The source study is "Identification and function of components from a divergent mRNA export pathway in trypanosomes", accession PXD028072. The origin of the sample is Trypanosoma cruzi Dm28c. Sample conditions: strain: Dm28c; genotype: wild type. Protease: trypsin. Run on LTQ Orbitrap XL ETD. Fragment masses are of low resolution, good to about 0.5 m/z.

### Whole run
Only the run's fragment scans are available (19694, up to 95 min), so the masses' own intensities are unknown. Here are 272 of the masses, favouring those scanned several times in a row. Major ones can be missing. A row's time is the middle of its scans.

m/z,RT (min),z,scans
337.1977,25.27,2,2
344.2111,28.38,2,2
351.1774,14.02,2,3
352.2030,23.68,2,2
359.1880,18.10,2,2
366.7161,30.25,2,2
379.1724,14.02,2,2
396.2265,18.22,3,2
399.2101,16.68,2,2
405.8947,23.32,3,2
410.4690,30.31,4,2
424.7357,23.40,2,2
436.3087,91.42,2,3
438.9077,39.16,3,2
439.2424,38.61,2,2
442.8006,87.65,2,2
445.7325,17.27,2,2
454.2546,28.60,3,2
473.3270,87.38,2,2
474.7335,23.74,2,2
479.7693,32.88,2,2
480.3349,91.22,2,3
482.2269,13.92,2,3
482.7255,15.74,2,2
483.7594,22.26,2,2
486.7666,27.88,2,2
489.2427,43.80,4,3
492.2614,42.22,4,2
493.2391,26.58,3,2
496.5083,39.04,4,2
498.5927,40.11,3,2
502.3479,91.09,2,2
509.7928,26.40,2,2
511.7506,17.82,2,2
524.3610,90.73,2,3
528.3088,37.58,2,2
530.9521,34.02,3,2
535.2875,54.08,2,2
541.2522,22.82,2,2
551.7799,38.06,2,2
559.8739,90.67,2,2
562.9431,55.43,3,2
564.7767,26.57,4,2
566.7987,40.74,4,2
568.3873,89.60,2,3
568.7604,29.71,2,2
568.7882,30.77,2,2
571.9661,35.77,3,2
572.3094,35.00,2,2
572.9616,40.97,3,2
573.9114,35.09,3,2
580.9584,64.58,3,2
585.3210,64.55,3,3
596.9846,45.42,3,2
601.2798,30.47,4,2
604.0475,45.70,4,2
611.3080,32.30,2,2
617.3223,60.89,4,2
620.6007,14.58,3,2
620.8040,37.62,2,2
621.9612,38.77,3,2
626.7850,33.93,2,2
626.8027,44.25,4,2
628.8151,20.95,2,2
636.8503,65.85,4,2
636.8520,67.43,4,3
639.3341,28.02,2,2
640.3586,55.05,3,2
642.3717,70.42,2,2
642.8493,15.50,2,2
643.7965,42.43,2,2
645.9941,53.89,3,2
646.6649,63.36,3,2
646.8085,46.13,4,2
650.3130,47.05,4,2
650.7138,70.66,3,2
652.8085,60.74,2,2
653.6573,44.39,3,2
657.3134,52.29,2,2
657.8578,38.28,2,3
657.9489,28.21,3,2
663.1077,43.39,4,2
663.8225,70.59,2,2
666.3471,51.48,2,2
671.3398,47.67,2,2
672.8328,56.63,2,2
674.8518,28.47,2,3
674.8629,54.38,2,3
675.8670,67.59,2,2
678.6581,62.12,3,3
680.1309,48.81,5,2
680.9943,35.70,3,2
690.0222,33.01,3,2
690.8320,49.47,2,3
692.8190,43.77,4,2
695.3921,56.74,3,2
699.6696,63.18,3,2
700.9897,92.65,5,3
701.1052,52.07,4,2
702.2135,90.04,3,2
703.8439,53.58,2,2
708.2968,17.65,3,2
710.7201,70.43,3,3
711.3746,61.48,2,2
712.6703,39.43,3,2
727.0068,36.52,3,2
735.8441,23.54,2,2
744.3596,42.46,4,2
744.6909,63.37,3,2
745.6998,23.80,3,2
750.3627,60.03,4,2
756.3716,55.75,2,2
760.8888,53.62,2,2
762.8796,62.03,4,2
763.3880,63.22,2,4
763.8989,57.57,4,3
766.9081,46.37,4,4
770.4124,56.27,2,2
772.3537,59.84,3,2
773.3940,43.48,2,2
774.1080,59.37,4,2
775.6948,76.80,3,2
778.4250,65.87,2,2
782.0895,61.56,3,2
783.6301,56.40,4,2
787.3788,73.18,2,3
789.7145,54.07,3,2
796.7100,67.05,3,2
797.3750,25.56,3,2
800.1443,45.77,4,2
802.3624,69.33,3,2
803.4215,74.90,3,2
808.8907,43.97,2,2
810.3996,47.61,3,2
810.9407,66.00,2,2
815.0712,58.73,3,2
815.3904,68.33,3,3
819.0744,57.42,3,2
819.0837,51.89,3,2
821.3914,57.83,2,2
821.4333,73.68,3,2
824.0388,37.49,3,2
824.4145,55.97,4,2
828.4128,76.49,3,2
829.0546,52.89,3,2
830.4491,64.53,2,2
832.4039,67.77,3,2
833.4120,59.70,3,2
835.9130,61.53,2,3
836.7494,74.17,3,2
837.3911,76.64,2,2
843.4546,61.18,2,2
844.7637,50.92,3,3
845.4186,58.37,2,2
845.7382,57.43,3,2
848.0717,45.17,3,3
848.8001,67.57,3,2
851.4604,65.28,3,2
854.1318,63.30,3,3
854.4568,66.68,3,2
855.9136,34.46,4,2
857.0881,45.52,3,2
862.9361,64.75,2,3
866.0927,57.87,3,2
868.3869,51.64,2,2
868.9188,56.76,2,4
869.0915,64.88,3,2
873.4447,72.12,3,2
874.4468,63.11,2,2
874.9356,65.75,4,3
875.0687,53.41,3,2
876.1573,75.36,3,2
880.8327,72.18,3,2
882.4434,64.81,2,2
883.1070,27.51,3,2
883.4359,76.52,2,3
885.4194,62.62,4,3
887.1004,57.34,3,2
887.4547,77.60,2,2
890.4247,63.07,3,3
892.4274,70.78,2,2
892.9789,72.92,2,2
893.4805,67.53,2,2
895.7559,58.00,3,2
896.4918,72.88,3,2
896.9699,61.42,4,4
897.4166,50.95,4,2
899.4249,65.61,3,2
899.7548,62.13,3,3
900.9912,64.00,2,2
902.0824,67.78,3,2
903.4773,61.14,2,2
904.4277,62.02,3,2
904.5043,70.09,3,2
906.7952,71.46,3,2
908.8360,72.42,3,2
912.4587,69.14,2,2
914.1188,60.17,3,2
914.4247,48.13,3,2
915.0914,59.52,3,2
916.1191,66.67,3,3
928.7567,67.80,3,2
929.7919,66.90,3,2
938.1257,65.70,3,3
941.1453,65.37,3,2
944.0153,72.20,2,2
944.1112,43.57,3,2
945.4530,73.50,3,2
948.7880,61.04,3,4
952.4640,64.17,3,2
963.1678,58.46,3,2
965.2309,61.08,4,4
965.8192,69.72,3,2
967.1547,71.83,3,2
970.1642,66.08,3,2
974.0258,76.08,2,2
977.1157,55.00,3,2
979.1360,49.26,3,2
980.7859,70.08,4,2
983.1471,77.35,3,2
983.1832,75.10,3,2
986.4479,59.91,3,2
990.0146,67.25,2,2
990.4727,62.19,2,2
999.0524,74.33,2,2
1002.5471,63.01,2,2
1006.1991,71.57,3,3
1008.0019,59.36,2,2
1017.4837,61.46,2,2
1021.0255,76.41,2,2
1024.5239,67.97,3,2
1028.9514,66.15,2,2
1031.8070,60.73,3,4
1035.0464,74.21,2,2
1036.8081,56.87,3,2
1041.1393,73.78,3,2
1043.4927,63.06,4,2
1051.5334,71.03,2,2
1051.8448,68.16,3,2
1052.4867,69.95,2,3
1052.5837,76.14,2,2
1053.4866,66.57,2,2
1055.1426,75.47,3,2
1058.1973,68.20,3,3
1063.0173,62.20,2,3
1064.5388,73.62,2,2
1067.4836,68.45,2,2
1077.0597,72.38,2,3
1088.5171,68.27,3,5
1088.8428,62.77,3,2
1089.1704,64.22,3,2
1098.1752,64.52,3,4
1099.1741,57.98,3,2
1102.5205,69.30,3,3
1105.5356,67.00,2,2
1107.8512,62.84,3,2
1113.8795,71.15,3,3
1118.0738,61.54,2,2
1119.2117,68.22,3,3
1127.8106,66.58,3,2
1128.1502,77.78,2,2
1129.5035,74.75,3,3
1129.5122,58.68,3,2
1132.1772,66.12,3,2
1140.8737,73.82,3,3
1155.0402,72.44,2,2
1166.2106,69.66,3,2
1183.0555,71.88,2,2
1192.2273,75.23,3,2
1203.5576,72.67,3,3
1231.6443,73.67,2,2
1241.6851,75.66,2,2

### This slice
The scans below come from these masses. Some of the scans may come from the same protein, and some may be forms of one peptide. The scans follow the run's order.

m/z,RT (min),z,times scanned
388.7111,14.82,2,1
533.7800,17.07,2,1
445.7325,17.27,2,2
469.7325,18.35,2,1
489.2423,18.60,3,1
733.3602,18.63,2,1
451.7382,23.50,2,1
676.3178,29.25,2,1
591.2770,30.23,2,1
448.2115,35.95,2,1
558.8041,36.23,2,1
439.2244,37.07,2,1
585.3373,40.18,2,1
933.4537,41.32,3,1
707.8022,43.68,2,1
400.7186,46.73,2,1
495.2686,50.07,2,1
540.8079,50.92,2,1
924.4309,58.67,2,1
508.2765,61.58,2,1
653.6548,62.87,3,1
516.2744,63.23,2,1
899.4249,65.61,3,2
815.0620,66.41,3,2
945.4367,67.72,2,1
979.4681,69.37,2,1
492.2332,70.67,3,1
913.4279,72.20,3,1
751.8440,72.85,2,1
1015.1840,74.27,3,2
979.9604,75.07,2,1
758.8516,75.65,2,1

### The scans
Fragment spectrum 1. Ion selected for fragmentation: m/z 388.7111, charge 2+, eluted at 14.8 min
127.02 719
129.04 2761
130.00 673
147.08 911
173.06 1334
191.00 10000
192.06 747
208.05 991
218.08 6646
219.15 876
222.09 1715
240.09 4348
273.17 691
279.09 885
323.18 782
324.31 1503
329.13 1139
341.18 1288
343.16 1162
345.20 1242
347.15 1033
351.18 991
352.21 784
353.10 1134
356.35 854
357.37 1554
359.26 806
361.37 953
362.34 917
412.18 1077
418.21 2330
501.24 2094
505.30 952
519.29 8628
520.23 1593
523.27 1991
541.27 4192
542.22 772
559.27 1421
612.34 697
Assigned peaks:
y1	147.08
y2	218.08
y3	347.15
y4	418.21
y5	519.29
y6^2	324.31
b3	359.26
b5	559.27
y1-18	129.04
y3-18	329.13
y5-18	501.24
b2-18	240.09
b3-18	341.18
b4-18	412.18
b5-18	541.27
b6-18	612.34
y5+i	520.23
Sequence: EKTAEAK (prob. 98%)
From: Flagellar calcium-binding protein (FCABP, P07749)

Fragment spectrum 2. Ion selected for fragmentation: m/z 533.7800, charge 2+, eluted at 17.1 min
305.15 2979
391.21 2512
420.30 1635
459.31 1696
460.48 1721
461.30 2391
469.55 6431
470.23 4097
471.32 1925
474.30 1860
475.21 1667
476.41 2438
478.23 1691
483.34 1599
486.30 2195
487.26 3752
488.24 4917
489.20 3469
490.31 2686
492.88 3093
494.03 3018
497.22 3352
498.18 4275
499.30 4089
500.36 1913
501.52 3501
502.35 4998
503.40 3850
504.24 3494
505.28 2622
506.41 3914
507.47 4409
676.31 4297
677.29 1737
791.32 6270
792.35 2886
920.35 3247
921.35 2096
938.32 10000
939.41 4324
Assigned peaks:
y3	305.15
y6	676.31
y7	791.32
y8	938.32
b3	391.21
b8	920.35
y6+i	677.29
y7+i	792.35
y8+i	939.41
Sequence: KFDKNETGK (prob. 80%)
From: Flagellar calcium-binding protein (FCABP, P07749), if the peptide is right

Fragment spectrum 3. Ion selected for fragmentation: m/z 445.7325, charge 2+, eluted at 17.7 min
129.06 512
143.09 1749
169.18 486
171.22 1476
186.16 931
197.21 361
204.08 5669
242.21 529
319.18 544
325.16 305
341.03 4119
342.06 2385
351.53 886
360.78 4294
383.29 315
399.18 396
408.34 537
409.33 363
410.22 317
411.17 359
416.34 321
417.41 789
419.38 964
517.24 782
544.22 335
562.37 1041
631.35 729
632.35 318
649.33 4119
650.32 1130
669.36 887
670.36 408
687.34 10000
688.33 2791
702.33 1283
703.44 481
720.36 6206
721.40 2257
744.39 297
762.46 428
Assigned peaks:
y2	204.08
y3	319.18
y5	562.37
y6	649.33
y6^2	325.16
y7	720.36
y7^2	360.78
y8^2	417.41
b2	171.22
b3	242.21
b7	687.34
b8	744.39
y1-18	129.06
y2-18	186.16
y6-18	631.35
y7-18	702.33
b7-18	669.36
a2	143.09
y6+i	650.32
b7+i	688.33
y7+i	721.40
Sequence: GLASDKDGK (prob. 99%)
From: Flagellar calcium-binding protein (FCABP, P07749)

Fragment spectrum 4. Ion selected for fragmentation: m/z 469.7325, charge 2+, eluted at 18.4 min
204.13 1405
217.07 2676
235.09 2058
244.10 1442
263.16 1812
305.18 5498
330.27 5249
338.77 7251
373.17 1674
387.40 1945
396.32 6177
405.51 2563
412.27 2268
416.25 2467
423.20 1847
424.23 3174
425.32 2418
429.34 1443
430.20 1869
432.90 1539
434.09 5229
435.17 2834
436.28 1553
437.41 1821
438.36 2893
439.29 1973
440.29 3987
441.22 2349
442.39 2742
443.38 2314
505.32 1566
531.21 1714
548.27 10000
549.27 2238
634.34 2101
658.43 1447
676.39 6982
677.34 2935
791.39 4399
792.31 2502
Assigned peaks:
y2	204.13
y3	305.18
y4	434.09
y5	548.27
y6	676.39
y6^2	338.77
y7	791.39
y7^2	396.32
b2	263.16
b4	505.32
b5	634.34
y4-18	416.25
y5-17	531.21
b3-18	373.17
a2	235.09
y5+i	549.27
y6+i	677.34
Sequence: FDKNETGK (prob. 99%)
From: Flagellar calcium-binding protein (FCABP, P07749)

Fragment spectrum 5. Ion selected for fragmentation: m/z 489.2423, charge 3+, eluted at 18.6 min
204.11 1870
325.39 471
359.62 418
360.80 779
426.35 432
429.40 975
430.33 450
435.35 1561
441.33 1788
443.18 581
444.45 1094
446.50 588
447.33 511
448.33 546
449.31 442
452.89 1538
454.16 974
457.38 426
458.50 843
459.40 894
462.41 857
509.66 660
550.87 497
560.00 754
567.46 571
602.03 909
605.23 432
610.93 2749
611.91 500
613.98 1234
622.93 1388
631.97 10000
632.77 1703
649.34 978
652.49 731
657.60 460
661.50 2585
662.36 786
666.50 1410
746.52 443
Compared with scan 3, this peptide measures about 575.25 Da heavier. Shared peaks include scan 3's y2, y6 and y7^2. Shifted by that mass: that scan's b2 to 746.52 (b8 here).
Assigned peaks:
y2	204.11
y6	649.34
y7^2	360.80
y11^2	567.46
y12^2	610.93
y13^2	661.50
y13^3	441.33
b5	448.33
b8	746.52
b10^2	452.89
b13^2	631.97
y12-18^2	602.03
b13-18^2	622.93
Sequence: GSTSDKGLASDKDGK (prob. 99%)
From: Flagellar calcium-binding protein (FCABP, P07749)

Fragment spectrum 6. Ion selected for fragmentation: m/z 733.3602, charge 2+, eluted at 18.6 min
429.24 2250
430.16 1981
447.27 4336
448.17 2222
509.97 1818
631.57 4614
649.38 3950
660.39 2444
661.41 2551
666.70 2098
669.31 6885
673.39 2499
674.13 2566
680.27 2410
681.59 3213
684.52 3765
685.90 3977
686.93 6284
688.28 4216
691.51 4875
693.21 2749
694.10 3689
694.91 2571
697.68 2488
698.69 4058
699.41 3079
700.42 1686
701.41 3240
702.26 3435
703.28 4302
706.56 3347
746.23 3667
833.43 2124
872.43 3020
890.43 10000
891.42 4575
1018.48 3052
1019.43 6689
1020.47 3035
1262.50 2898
Same neutral mass as scan 5, in a different charge state and at about the same time. Recurring here: scan 5's b5, b8, y6 and y13^2.
Assigned peaks:
y4	447.27
y6	649.38
y8	833.43
y9	890.43
y10	1018.48
y10^2	509.97
y13^2	661.41
b5	448.17
b8	746.23
b11	1019.43
b13	1262.50
b14^2	660.39
y4-18	429.24
y9+i	891.42
b11+i	1020.47
Sequence: GSTSDKGLASDKDGK (prob. 99%)
From: Flagellar calcium-binding protein (FCABP, P07749)

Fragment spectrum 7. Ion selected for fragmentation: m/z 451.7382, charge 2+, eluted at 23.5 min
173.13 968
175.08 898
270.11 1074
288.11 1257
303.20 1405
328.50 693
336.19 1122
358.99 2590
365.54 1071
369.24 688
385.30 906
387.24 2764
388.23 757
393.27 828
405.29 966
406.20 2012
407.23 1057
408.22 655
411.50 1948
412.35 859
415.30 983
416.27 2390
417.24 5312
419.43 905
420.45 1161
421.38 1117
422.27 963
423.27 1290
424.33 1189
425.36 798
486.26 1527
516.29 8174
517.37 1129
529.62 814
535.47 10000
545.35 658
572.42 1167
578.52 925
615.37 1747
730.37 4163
Assigned peaks:
y1	175.08
y2	303.20
y3	417.24
y4	516.29
y5	615.37
y6	730.37
y7^2	416.27
b2	173.13
b3	288.11
b4	387.24
b5	486.26
b3-18	270.11
b4-18	369.24
b4+i	388.23
y4+i	517.37
Sequence: ATDVVNQR (prob. 99%)
From: Uncharacterized protein (TCDM_09288, V5AQD0)

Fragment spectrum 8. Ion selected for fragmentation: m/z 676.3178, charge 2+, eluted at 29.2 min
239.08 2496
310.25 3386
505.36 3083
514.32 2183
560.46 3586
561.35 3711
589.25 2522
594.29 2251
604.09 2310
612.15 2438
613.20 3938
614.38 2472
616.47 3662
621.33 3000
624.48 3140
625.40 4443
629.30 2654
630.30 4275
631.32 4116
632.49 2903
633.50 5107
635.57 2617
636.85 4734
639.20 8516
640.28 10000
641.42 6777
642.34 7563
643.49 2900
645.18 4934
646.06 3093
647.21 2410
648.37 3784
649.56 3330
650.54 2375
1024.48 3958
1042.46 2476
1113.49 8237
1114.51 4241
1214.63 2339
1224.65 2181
Assigned peaks:
y2	310.25
y10	1113.49
y11	1214.63
b2	239.08
b5	560.46
b10	1042.46
b10-18	1024.48
y10+i	1114.51
Sequence: HTGTYDPNGVYK (prob. 90%)
From: Uncharacterized protein (TCDM_09288, V5AQD0)

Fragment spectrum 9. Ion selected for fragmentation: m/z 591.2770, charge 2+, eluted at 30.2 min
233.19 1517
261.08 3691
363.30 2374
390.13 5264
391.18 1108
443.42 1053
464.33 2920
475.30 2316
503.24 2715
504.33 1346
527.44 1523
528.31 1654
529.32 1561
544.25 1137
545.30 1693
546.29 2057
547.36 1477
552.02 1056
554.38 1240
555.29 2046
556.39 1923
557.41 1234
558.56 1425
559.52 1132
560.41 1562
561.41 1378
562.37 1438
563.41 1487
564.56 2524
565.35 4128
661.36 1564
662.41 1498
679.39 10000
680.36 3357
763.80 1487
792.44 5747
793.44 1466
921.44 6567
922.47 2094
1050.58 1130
Assigned peaks:
y3	363.30
y4	464.33
y5	565.35
y6	679.39
y7	792.44
y8	921.44
y9	1050.58
b2	261.08
b3	390.13
b4	503.24
y6-18	661.36
a2	233.19
a4	475.30
b3+i	391.18
y6+i	680.36
y7+i	793.44
y8+i	922.47
Sequence: MEEINTTSTR (prob. 99%)
From: Uncharacterized protein (TCDM_09288, V5AQD0)

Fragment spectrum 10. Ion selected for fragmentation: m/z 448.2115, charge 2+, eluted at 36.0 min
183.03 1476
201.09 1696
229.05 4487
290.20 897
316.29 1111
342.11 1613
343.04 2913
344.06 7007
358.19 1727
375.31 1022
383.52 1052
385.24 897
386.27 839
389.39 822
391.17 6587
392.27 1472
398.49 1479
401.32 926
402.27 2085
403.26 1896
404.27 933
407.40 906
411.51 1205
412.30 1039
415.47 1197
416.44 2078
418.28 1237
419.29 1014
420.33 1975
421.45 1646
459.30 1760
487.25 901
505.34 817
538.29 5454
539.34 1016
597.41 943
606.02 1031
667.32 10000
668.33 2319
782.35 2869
Assigned peaks:
y2	290.20
y3	391.17
y4	538.29
y5	667.32
y6	782.35
b2	229.05
b3	358.19
b4	505.34
b4-18	487.25
a2	201.09
y3+i	392.27
y4+i	539.34
y5+i	668.33
Sequence: LDEFTS(fo)R (prob. 85%)
From: a variant or close relative of Flagellar calcium-binding protein (FCABP, P07749)

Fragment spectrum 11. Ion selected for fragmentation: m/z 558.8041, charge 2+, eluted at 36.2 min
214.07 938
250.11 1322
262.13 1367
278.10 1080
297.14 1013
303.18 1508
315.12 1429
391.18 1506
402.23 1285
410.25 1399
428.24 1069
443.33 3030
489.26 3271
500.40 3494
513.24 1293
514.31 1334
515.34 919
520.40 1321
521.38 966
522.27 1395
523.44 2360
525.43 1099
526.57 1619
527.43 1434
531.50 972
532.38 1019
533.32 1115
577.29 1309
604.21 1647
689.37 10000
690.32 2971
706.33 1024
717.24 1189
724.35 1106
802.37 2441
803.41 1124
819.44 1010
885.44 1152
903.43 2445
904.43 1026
Assigned peaks:
y3	303.18
y4	402.23
y5	489.26
y7	689.37
y8	802.37
y9	903.43
b2	214.07
b3	315.12
b4	428.24
b9	885.44
y9-18^2	443.33
y10-18^2	500.40
b3-18	297.14
b4-18	410.25
y7+i	690.32
y8+i	803.41
y9+i	904.43
Sequence: VNTIEASVAGR (prob. 99%)
From: Uncharacterized protein (TCDM_09288, V5AQD0)

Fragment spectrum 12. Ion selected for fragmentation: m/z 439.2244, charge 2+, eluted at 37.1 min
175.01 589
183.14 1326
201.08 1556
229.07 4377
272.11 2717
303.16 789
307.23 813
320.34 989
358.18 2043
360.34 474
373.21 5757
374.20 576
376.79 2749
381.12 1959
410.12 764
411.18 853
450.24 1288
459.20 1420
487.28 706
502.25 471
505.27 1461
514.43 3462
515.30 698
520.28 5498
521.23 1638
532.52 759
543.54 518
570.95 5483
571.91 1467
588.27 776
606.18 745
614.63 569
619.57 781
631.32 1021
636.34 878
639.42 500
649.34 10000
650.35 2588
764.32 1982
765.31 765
Assigned peaks:
y1	175.01
y2	272.11
y3	373.21
y4	520.28
y5	649.34
y6	764.32
b2	229.07
b3	358.18
b4	505.27
b5	606.18
y4-18	502.25
y5-18	631.32
b4-18	487.28
b5-18	588.27
a2	201.08
y3+i	374.20
y4+i	521.23
y5+i	650.35
y6+i	765.31
Sequence: LDEFTPR (prob. 99%)
From: Flagellar calcium-binding protein (FCABP, P07749)

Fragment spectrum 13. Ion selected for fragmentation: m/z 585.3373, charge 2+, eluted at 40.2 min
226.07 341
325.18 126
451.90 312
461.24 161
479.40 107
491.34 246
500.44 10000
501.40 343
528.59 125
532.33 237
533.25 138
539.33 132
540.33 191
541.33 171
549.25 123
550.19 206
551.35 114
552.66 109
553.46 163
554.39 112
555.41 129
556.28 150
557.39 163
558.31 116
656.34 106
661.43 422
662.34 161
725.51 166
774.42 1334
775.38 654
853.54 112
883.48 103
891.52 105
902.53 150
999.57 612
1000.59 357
Assigned peaks:
y5	532.33
y6	661.43
y7	774.42
y8^2	451.90
y9	999.57
y9^2	500.44
b5-18	491.34
y6+i	662.34
y7+i	775.38
y9+i	1000.59
Sequence: AVPKLEAWGAK (prob. 99%)
From: Flagellar calcium-binding protein (FCABP, P07749)

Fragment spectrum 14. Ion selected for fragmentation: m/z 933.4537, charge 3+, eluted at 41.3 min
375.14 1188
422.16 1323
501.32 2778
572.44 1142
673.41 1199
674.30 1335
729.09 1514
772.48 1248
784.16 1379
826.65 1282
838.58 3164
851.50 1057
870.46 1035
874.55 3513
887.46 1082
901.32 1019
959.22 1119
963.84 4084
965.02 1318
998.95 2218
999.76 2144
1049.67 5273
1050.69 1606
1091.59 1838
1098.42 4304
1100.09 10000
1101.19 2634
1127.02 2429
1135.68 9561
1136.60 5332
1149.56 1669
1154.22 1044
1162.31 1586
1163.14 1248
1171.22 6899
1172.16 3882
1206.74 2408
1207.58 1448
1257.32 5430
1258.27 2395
Assigned peaks:
y5	572.44
y6	673.41
y7	772.48
y8	887.46
y10	1098.42
y18^2	963.84
y19^2	998.95
y20^2	1049.67
y21^2	1100.09
y22^2	1135.68
y23^2	1171.22
y24^2	1206.74
y25^2	1257.32
y25^3	838.58
b24^2	1149.56
y4 or y9^2	501.32
y13^2 or b16^2	729.09
b9-18 or b17-18^2	784.16
Sequence: EGVTAAATTAANNAVDKDPNDVTAPQEK (prob. 99%)
From: Uncharacterized protein (TCDM_09288, V5AQD0)

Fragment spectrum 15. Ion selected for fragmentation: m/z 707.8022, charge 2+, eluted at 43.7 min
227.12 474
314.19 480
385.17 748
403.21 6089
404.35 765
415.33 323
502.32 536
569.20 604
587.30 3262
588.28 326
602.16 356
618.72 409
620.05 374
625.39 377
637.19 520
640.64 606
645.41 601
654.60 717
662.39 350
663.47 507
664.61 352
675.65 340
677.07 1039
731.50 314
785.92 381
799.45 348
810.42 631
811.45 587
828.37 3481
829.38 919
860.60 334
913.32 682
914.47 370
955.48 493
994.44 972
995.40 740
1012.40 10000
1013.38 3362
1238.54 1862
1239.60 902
Assigned peaks:
y4	403.21
y5	502.32
y8	828.37
b4	415.33
b6	587.30
b8	799.45
b9	913.32
b10	1012.40
b12	1238.54
y4-18	385.17
y8-18	810.42
b6-18	569.20
b10-18	994.44
y4+i	404.35
b6+i	588.28
y8+i	829.38
b9+i	914.47
b10+i	1013.38
b12+i	1239.60
Sequence: LDADGDPDNVPESA (prob. 99%)
From: Flagellar calcium-binding protein (FCABP, P07749)

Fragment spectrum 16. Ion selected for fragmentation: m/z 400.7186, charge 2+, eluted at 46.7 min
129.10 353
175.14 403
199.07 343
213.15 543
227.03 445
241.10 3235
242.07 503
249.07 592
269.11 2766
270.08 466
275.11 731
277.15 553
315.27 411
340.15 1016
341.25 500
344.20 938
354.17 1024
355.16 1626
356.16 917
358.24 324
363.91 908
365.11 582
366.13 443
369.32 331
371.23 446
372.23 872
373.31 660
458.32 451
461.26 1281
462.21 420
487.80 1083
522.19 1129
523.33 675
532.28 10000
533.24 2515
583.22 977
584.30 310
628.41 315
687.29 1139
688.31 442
Assigned peaks: nothing assigned
Sequence: no confident match

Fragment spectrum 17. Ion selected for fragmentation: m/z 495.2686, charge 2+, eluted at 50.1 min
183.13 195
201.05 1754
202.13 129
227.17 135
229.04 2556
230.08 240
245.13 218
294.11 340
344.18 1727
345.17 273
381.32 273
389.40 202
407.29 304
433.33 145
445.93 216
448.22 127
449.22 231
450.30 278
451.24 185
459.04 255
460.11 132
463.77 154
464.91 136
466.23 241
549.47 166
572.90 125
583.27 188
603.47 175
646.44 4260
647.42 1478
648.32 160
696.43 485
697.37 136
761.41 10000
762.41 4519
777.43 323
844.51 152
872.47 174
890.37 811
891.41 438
Assigned peaks:
y2	294.11
y3	407.29
y6	646.44
y7	761.41
y7^2	381.32
y8	890.37
y8^2	445.93
b2	229.04
b3	344.18
b7	696.43
y3-18	389.40
a2	201.05
y6+i	647.42
b7+i	697.37
y7+i	762.41
y8+i	891.41
Sequence: VEDPAALFK (prob. 99%)
From: Flagellar calcium-binding protein (FCABP, P07749)

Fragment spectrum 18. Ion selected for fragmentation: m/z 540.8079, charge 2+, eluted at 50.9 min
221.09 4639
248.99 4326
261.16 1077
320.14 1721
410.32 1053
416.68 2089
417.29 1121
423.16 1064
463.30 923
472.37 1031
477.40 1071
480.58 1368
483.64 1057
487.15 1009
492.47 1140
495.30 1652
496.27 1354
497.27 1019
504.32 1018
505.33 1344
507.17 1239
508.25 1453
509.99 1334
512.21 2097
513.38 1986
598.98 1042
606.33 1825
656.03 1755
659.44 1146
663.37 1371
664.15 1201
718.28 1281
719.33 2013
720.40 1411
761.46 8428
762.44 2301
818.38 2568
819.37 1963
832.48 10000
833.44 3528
Assigned peaks:
y3	423.16
y6	761.46
y7	832.48
b2	248.99
b3	320.14
b4	417.29
a2	221.09
y6+i	762.44
y7+i	833.44
Sequence: TFAPQLLYK (prob. 60%)
From: Uncharacterized protein (TCDM_09288, V5AQD0), if the peptide is right

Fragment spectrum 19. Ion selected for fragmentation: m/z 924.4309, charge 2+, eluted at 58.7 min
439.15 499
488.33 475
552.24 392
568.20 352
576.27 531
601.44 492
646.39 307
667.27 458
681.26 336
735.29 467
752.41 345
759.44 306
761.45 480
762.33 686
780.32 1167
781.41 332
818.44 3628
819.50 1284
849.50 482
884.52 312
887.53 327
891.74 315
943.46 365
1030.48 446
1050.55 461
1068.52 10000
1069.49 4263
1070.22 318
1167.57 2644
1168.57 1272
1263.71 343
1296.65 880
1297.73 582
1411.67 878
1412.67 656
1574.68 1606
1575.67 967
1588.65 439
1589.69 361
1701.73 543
Assigned peaks:
y4	488.33
y5	601.44
y6	761.45
y7	818.44
y9	1068.52
y10	1167.57
y11	1296.65
y12	1411.67
y13	1574.68
b4	552.24
b5	681.26
b6	780.32
b7	943.46
b8	1030.48
b13	1588.65
b14	1701.73
y8-18	887.53
y9-18	1050.55
b6-18	762.33
a6	752.41
b6+i	781.41
y7+i	819.50
y9+i	1069.49
y10+i	1168.57
y11+i	1297.73
y12+i	1412.67
y13+i	1575.67
b13+i	1589.69
Sequence: LC(cam)YDEVYSGC(cam)LEVLK (prob. 99%)
From: a variant or close relative of Flagellar calcium-binding protein (FCABP, P07749)

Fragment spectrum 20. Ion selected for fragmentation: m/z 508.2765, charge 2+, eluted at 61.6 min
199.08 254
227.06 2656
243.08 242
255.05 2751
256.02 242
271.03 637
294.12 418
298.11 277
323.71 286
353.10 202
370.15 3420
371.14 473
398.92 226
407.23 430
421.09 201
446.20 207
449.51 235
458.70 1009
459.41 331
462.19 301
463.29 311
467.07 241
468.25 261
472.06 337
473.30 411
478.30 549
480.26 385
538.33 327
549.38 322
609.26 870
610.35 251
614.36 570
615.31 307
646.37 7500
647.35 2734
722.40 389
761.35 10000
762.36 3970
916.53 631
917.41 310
Assigned peaks:
y2	294.12
y3	407.23
y4	478.30
y5	549.38
y6	646.37
y6^2	323.71
y7	761.35
b2	255.05
b3	370.15
b4	467.07
b5	538.33
b6	609.26
b7	722.40
a2	227.06
b3+i	371.14
b6+i	610.35
y6+i	647.35
y7+i	762.36
Sequence: (+26)-VEDPAALFK (prob. 40%)
From: Flagellar calcium-binding protein (FCABP, P07749), if the peptide is right

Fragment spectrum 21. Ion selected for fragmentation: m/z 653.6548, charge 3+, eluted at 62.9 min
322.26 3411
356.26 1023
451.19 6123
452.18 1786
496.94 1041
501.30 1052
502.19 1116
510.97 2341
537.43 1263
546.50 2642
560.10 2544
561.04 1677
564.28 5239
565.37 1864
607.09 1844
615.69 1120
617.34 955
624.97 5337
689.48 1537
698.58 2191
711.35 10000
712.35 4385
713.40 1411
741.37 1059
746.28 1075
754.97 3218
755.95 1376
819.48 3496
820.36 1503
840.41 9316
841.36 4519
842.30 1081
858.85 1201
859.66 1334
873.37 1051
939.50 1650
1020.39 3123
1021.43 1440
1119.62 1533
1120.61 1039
Assigned peaks:
y2	322.26
y3	451.19
y4	564.28
y5	711.35
y5^2	356.26
y6	840.41
y7	939.50
y14^2	858.85
b8	873.37
b9	1020.39
b9^2	510.97
b10	1119.62
b10^2	560.10
b11^2	624.97
b12^2	698.58
b13^2	754.97
b14^2	819.48
b7-17	741.37
b12-18^2	689.48
b9-17^2 or b9-18^2	502.19
y3+i	452.18
y4+i	565.37
y5+i	712.35
y6+i	841.36
b9+i	1021.43
b10+i	1120.61
Sequence: LENKGSEDFVEFLEFR (prob. 99%)
From: Flagellar calcium-binding protein (FCABP, P07749)

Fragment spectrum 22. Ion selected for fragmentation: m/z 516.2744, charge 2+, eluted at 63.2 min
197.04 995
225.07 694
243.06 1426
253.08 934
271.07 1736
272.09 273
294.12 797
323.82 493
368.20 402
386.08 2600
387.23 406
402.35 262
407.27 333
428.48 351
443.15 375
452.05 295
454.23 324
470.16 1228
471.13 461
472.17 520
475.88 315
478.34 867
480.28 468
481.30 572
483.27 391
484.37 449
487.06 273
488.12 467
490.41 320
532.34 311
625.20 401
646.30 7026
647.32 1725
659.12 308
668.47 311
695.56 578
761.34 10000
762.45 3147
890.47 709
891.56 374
Compared with scan 17, this peptide measures about 42.01 Da heavier. The peaks in common include that scan's y2, y3, y6, y7 and y8. Shifted by that mass: scan 17's b2 to 271.07, b3 to 386.08.
Assigned peaks:
y2	294.12
y3	407.27
y4	478.34
y6	646.30
y6^2	323.82
y7	761.34
y8	890.47
b2	271.07
b3	386.08
b4	483.27
b6	625.20
y5-17	532.34
b2-18	253.08
b3-18	368.20
a2	243.06
b3+i	387.23
y6+i	647.32
y7+i	762.45
y8+i	891.56
Sequence: (ac)-VEDPAALFK (prob. 80%)
From: Flagellar calcium-binding protein (FCABP, P07749), if the peptide is right

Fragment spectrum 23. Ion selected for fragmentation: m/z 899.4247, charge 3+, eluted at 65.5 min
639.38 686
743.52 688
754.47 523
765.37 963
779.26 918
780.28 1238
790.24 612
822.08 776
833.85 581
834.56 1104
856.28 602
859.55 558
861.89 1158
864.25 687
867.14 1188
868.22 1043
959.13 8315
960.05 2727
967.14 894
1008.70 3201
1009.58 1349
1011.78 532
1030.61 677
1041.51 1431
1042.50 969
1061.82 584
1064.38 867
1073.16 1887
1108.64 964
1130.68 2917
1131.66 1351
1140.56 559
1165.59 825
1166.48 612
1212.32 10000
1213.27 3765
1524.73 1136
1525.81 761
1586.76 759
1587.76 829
Assigned peaks:
y5	639.38
y6	754.47
y7	867.14
y9	1108.64
y14^2	833.85
y16^2	959.13
y17^2	1008.70
y18^2	1073.16
y19^2	1130.68
y20^2	1212.32
y21^3	861.89
b6	780.28
b8	1030.61
Sequence: LC(cam)YDEVYSGC(cam)LEVLKLDEFTSR (prob. 90%)
From: a variant or close relative of Flagellar calcium-binding protein (FCABP, P07749)

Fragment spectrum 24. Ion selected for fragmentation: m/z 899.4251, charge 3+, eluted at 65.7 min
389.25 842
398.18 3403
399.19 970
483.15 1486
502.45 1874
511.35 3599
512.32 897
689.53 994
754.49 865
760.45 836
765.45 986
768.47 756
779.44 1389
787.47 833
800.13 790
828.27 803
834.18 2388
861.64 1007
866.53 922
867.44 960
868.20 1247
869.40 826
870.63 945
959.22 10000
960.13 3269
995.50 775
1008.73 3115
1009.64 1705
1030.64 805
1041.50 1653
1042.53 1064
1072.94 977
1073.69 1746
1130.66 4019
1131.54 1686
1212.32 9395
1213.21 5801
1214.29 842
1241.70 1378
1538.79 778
The same precursor as scan 23 and at about the same time. Recurring here: scan 23's y6, y7, y14^2, y16^2, y17^2, y18^2, y19^2 and y20^2.
Assigned peaks:
y6	754.49
y7	867.44
y8	995.50
y14^2	834.18
y16^2	959.22
y17^2	1008.73
y18^2	1072.94
y19^2	1130.66
y20^2	1212.32
b8	1030.64
Sequence: LC(cam)YDEVYSGC(cam)LEVLKLDEFTSR (prob. 90%)
From: a variant or close relative of Flagellar calcium-binding protein (FCABP, P07749)

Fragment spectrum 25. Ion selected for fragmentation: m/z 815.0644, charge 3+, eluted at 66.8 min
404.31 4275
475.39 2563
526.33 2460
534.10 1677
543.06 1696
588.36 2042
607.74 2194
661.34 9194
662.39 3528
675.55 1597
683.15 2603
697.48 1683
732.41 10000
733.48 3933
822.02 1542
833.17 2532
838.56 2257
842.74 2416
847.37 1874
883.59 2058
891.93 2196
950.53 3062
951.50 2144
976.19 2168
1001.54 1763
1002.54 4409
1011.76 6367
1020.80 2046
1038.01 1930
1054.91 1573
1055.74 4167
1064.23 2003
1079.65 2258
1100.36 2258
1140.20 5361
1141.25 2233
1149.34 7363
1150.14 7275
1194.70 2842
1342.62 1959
Assigned peaks:
y4	404.31
y5	475.39
y6	661.34
y7	732.41
y9	950.53
y10	1079.65
y11	1194.70
b10	1001.54
b13^2	683.15
b17^2	891.93
b19^2	1020.80
b20^2	1064.23
b22^2	1149.34
b11-18^2	543.06
b16-18^2	847.37
b18-18^2	976.19
b19-18^2	1011.76
b22-18^2	1140.20
y6+i	662.39
y7+i	733.48
y9+i	951.50
Sequence: ELDKNGTGSVTFDEFAAWASAVK (prob. 45%); else EIDKNGTGSVTFDEFAAWASAVK (prob. 45%)
Mass alone cannot separate the I and L versions.
From: Flagellar calcium-binding protein (FCABP, P07749)

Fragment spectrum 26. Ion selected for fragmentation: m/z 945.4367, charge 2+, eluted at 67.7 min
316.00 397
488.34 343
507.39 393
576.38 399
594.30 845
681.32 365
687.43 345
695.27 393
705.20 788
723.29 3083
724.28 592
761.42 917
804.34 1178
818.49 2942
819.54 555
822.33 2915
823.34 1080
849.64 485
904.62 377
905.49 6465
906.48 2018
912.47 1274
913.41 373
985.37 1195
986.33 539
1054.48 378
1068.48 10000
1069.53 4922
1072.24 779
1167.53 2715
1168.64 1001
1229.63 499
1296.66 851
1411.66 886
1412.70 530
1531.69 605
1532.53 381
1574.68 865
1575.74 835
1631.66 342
Compared with scan 19, this peptide measures about 42.01 Da heavier. Shared peaks include that scan's y4, y6, y7, y9, y10, y11, y12 and y13. Shifted by that mass: scan 19's b4 to 594.30, b5 to 723.29, b6 to 822.33, b7 to 985.37.
Assigned peaks:
y4	488.34
y6	761.42
y7	818.49
y8	905.49
y9	1068.48
y10	1167.53
y11	1296.66
y12	1411.66
y13	1574.68
b2	316.00
b4	594.30
b5	723.29
b6	822.33
b7	985.37
b12	1531.69
b5-18	705.20
b6-18	804.34
b8-18	1054.48
a5	695.27
b5+i	724.28
y7+i	819.54
b6+i	823.34
y8+i	906.48
b7+i	986.33
y9+i	1069.53
y10+i	1168.64
y12+i	1412.70
b12+i	1532.53
y13+i	1575.74
Sequence: (ac)-LC(cam)YDEVYSGC(cam)LEVLK (prob. 85%)
From: a variant or close relative of Flagellar calcium-binding protein (FCABP, P07749)

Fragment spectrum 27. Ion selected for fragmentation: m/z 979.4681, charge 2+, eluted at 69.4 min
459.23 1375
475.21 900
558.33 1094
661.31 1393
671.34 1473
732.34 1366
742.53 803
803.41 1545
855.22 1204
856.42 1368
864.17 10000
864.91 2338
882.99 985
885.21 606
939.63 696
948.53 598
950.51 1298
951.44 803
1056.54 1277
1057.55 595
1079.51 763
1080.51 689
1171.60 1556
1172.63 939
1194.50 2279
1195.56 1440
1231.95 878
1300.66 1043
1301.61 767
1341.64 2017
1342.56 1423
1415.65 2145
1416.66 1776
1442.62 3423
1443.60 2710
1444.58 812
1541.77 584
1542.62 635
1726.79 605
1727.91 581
Assigned peaks:
y5	475.21
y6	661.31
y7	732.34
y8	803.41
y9	950.51
y10	1079.51
y11	1194.50
y12	1341.64
y12^2	671.34
y13	1442.62
y14	1541.77
y9+i	951.44
y11+i	1195.56
y12+i	1342.56
y13+i	1443.60
y14+i	1542.62
Sequence: NGTGSVTFDEFAAWASAVK (prob. 99%)
From: Flagellar calcium-binding protein (FCABP, P07749)

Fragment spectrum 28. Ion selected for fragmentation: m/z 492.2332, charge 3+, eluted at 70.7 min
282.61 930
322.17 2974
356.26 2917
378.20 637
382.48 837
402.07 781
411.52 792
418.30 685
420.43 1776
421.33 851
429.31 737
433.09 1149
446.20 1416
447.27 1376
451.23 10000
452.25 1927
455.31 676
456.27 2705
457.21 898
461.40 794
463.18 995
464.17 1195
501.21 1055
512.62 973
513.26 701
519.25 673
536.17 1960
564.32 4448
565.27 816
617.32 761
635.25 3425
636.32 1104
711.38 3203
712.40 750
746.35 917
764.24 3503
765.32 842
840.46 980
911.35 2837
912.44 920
Compared with scan 21, this peptide measures about 484.26 Da lighter. Shared peaks include scan 21's y2, y3, y4, y5, y5^2 and y6. Moved by the same mass, divided by the ion's charge: scan 21's b9 to 536.17 (b5 here), b10 to 635.25 (b6 here), b12^2 to 456.27 (b8^2 here), b13^2 to 512.62 (b9^2 here).
Assigned peaks:
y2	322.17
y3	451.23
y4	564.32
y4^2	282.61
y5	711.38
y5^2	356.26
y6	840.46
b5	536.17
b6	635.25
b7	764.24
b8	911.35
b8^2	456.27
b9^2	512.62
y7-18^2	461.40
b6-18	617.32
y3+i	452.25
y4+i	565.27
b6+i	636.32
y5+i	712.40
b7+i	765.32
b8+i	912.44
Sequence: GSEDFVEFLEFR (prob. 99%)
From: Flagellar calcium-binding protein (FCABP, P07749)

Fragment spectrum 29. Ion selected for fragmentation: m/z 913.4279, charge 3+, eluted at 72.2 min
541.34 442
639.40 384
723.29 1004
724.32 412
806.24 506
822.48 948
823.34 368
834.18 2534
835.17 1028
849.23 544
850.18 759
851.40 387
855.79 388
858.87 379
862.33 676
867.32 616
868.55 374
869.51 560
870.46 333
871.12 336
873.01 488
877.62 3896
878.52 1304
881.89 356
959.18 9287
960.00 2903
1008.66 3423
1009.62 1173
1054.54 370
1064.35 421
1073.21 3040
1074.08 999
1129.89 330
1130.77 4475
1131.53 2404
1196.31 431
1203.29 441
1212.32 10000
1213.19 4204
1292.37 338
Against scan 24, this peptide measures about 42.01 Da heavier. Recurring here: that scan's y7, y14^2, y16^2, y17^2, y18^2, y19^2 and y20^2.
Assigned peaks:
y5	639.40
y7	867.32
y14^2	834.18
y15^2	877.62
y16^2	959.18
y17^2	1008.66
y18^2	1073.21
y19^2	1130.77
y20^2	1212.32
y21^2	1292.37
b5	723.29
b6	822.48
b8-18	1054.54
b5+i	724.32
b6+i	823.34
Sequence: (ac)-LC(cam)YDEVYSGC(cam)LEVLKLDEFTSR (prob. 85%)
From: a variant or close relative of Flagellar calcium-binding protein (FCABP, P07749)

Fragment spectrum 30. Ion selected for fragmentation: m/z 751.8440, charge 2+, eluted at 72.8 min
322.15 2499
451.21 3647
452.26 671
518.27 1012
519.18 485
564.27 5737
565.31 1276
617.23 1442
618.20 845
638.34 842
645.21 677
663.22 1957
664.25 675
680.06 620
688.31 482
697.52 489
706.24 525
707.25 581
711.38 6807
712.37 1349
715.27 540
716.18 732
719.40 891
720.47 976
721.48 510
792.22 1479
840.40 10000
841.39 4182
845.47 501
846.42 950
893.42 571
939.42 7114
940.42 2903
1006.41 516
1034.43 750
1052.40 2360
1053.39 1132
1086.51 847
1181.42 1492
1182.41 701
Assigned peaks:
y2	322.15
y3	451.21
y4	564.27
y5	711.38
y6	840.40
y7	939.42
y8	1086.51
b6	663.22
b7	792.22
b9	1052.40
b10	1181.42
b6-18	645.21
b9-18	1034.43
y3+i	452.26
y4+i	565.31
b6+i	664.25
y5+i	712.37
y6+i	841.39
y7+i	940.42
b9+i	1053.39
b10+i	1182.41
Sequence: GS(fo)EDFVEFLEFR (prob. 40%); else (fo)-GSEDFVEFLEFR (prob. 30%)
Localization is not certain.
From: Flagellar calcium-binding protein (FCABP, P07749), if the peptide is right

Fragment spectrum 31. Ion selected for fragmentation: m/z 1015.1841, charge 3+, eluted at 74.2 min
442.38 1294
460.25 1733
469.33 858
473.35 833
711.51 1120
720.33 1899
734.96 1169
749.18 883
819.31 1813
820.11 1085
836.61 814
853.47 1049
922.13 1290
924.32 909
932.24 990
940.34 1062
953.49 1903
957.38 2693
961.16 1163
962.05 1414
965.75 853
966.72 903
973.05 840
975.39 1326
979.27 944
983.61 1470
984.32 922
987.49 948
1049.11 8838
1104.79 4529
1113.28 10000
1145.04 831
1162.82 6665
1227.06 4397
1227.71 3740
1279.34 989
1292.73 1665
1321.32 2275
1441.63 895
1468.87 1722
Assigned peaks:
y4	469.33
y6	711.51
y13	1468.87
y13^2	734.96
y19^2	1049.11
y20^2	1113.28
y21^2	1162.82
y22^2	1227.06
y23^2	1292.73
y24^2	1321.32
b4	460.25
b6	720.33
b7	819.31
b23-18^2	1279.34
Sequence: (ac)-MQTGMEVQDPTESVPLSYALLELPPKK (prob. 90%)
From: Uncharacterized protein (TCDM_09288, V5AQD0)

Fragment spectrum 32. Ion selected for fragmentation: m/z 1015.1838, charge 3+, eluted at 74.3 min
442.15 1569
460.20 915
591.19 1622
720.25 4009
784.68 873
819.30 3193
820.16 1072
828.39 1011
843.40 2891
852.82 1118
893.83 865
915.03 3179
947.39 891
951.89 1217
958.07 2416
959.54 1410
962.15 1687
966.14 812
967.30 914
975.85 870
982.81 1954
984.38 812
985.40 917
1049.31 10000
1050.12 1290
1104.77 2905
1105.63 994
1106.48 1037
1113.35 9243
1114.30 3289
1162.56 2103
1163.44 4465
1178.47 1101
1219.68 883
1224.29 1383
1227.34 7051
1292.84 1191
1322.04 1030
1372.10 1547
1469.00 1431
Same precursor as scan 31 and at about the same time. Recurring here: scan 31's b6, b7, y13, y19^2, y20^2, y21^2, y22^2 and y23^2.
Assigned peaks:
y13	1469.00
y14^2	784.68
y19^2	1049.31
y20^2	1113.35
y21^2	1162.56
y22^2	1227.34
y23^2	1292.84
y25^2	1372.10
y25^3	915.03
b4	460.20
b5	591.19
b6	720.25
b7	819.30
b8	947.39
b16^2	893.83
b4-18	442.15
b7+i	820.16
Sequence: (ac)-MQTGMEVQDPTESVPLSYALLELPPKK (prob. 90%)
From: Uncharacterized protein (TCDM_09288, V5AQD0)

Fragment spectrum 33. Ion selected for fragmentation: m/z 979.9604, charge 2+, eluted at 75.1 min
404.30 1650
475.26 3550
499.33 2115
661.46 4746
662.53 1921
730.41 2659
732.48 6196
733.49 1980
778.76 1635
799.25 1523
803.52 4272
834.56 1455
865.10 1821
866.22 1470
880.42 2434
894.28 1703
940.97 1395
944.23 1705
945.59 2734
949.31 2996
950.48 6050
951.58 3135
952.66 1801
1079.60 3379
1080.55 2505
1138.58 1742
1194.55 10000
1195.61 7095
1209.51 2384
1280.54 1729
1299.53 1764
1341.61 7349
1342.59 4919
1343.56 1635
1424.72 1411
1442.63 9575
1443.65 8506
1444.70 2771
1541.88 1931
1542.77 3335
Relative to scan 27, the neutral mass is about 0.98 Da heavier. Recurring here: scan 27's y7, y8, y9, y10, y11, y12, y13 and y14.
Assigned peaks:
y4	404.30
y5	475.26
y6	661.46
y7	732.48
y8	803.52
y9	950.48
y10	1079.60
y11	1194.55
y12	1341.61
y13	1442.63
y14	1541.88
y17^2	894.28
b9	880.42
y13-18	1424.72
y16-18^2	834.56
b6-18	499.33
b11-18	1138.58
b12-18	1209.51
b13-18	1280.54
y6+i	662.53
y7+i	733.49
y9+i	951.58
y10+i	1080.55
y11+i	1195.61
y12+i	1342.59
y13+i	1443.65
Sequence: N(deam)GTGSVTFDEFAAWASAVK (prob. 90%)
From: Flagellar calcium-binding protein (FCABP, P07749)

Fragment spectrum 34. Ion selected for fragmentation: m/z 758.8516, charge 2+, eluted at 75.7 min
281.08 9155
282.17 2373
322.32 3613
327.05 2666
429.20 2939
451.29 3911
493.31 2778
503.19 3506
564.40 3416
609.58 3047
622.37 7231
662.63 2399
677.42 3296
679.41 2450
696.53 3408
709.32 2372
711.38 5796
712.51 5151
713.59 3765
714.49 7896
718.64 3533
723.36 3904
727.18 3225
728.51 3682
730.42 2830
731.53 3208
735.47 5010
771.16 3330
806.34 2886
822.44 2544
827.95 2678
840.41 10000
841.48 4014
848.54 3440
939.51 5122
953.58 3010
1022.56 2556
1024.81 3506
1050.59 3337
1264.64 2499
Relative to scan 28, the neutral mass is about 42.01 Da heavier. Recurring here: that scan's y2, y3, y4, y5 and y6. Moved by the same mass: scan 28's b6 to 677.42, b7 to 806.34, b8 to 953.58.
Assigned peaks:
y2	322.32
y3	451.29
y4	564.40
y5	711.38
y6	840.41
y7	939.51
y11^2	709.32
b6	677.42
b7	806.34
b8	953.58
y6-18	822.44
y6+i	841.48
Sequence: (ac)-GSEDFVEFLEFR (prob. 55%)
From: Flagellar calcium-binding protein (FCABP, P07749), if the peptide is right

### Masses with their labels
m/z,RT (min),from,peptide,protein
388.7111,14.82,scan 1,EKTAEAK,FCABP
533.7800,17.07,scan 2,KFDKNETGK (uncertain),"FCABP, if the peptide is right"
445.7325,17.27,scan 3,GLASDKDGK,FCABP
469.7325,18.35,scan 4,FDKNETGK,FCABP
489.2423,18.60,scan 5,GSTSDKGLASDKDGK,FCABP
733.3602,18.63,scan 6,GSTSDKGLASDKDGK,FCABP
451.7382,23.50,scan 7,ATDVVNQR,Uncharacterized protein (V5AQD0)
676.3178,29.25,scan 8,HTGTYDPNGVYK,Uncharacterized protein (V5AQD0)
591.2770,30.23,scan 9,MEEINTTSTR,Uncharacterized protein (V5AQD0)
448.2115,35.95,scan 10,LDEFTS(fo)R,a variant or close relative of FCABP
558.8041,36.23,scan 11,VNTIEASVAGR,Uncharacterized protein (V5AQD0)
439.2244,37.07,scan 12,LDEFTPR,FCABP
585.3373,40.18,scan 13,AVPKLEAWGAK,FCABP
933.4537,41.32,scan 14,EGVTAAATTAANNAVDKDPNDVTAPQEK,Uncharacterized protein (V5AQD0)
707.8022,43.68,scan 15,LDADGDPDNVPESA,FCABP
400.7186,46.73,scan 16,unlabelled,-
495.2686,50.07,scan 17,VEDPAALFK,FCABP
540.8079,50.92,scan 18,TFAPQLLYK (uncertain),"Uncharacterized protein (V5AQD0), if the peptide is right"
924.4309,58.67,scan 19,LC(cam)YDEVYSGC(cam)LEVLK,a variant or close relative of FCABP
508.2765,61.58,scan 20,(+26)-VEDPAALFK (only a guess),"FCABP, if the peptide is right"
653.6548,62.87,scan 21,LENKGSEDFVEFLEFR,FCABP
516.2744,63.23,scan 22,(ac)-VEDPAALFK (uncertain),"FCABP, if the peptide is right"
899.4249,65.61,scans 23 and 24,LC(cam)YDEVYSGC(cam)LEVLKLDEFTSR,a variant or close relative of FCABP
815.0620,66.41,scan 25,ELDKNGTGSVTFDEFAAWASAVK (I or L uncertain),FCABP
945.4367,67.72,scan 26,(ac)-LC(cam)YDEVYSGC(cam)LEVLK,a variant or close relative of FCABP
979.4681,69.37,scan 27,NGTGSVTFDEFAAWASAVK,FCABP
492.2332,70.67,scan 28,GSEDFVEFLEFR,FCABP
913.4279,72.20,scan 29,(ac)-LC(cam)YDEVYSGC(cam)LEVLKLDEFTSR,a variant or close relative of FCABP
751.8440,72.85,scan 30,GS(fo)EDFVEFLEFR (only a guess),"FCABP, if the peptide is right"
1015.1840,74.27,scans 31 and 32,(ac)-MQTGMEVQDPTESVPLSYALLELPPKK,Uncharacterized protein (V5AQD0)
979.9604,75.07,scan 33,N(deam)GTGSVTFDEFAAWASAVK,FCABP
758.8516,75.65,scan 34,(ac)-GSEDFVEFLEFR (uncertain),"FCABP, if the peptide is right"

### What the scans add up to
- Scans 1, 3, 4, 5, 6, 10, 12, 13, 15, 17, 19, 21, 23, 24, 25, 26, 27, 28, 29 and 33: 15 peptides of Flagellar calcium-binding protein (FCABP, P07749) or of its close relatives. Scans 2, 20, 22, 30 and 34 may belong here too.
- Scans 7, 8, 9, 11, 14, 31 and 32: 6 peptides of Uncharacterized protein (TCDM_09288, V5AQD0). These scans cover residues 1-27, 36-45, 108-130, 248-255 and 296-323 of its 345 residues. Scan 18 may belong here too.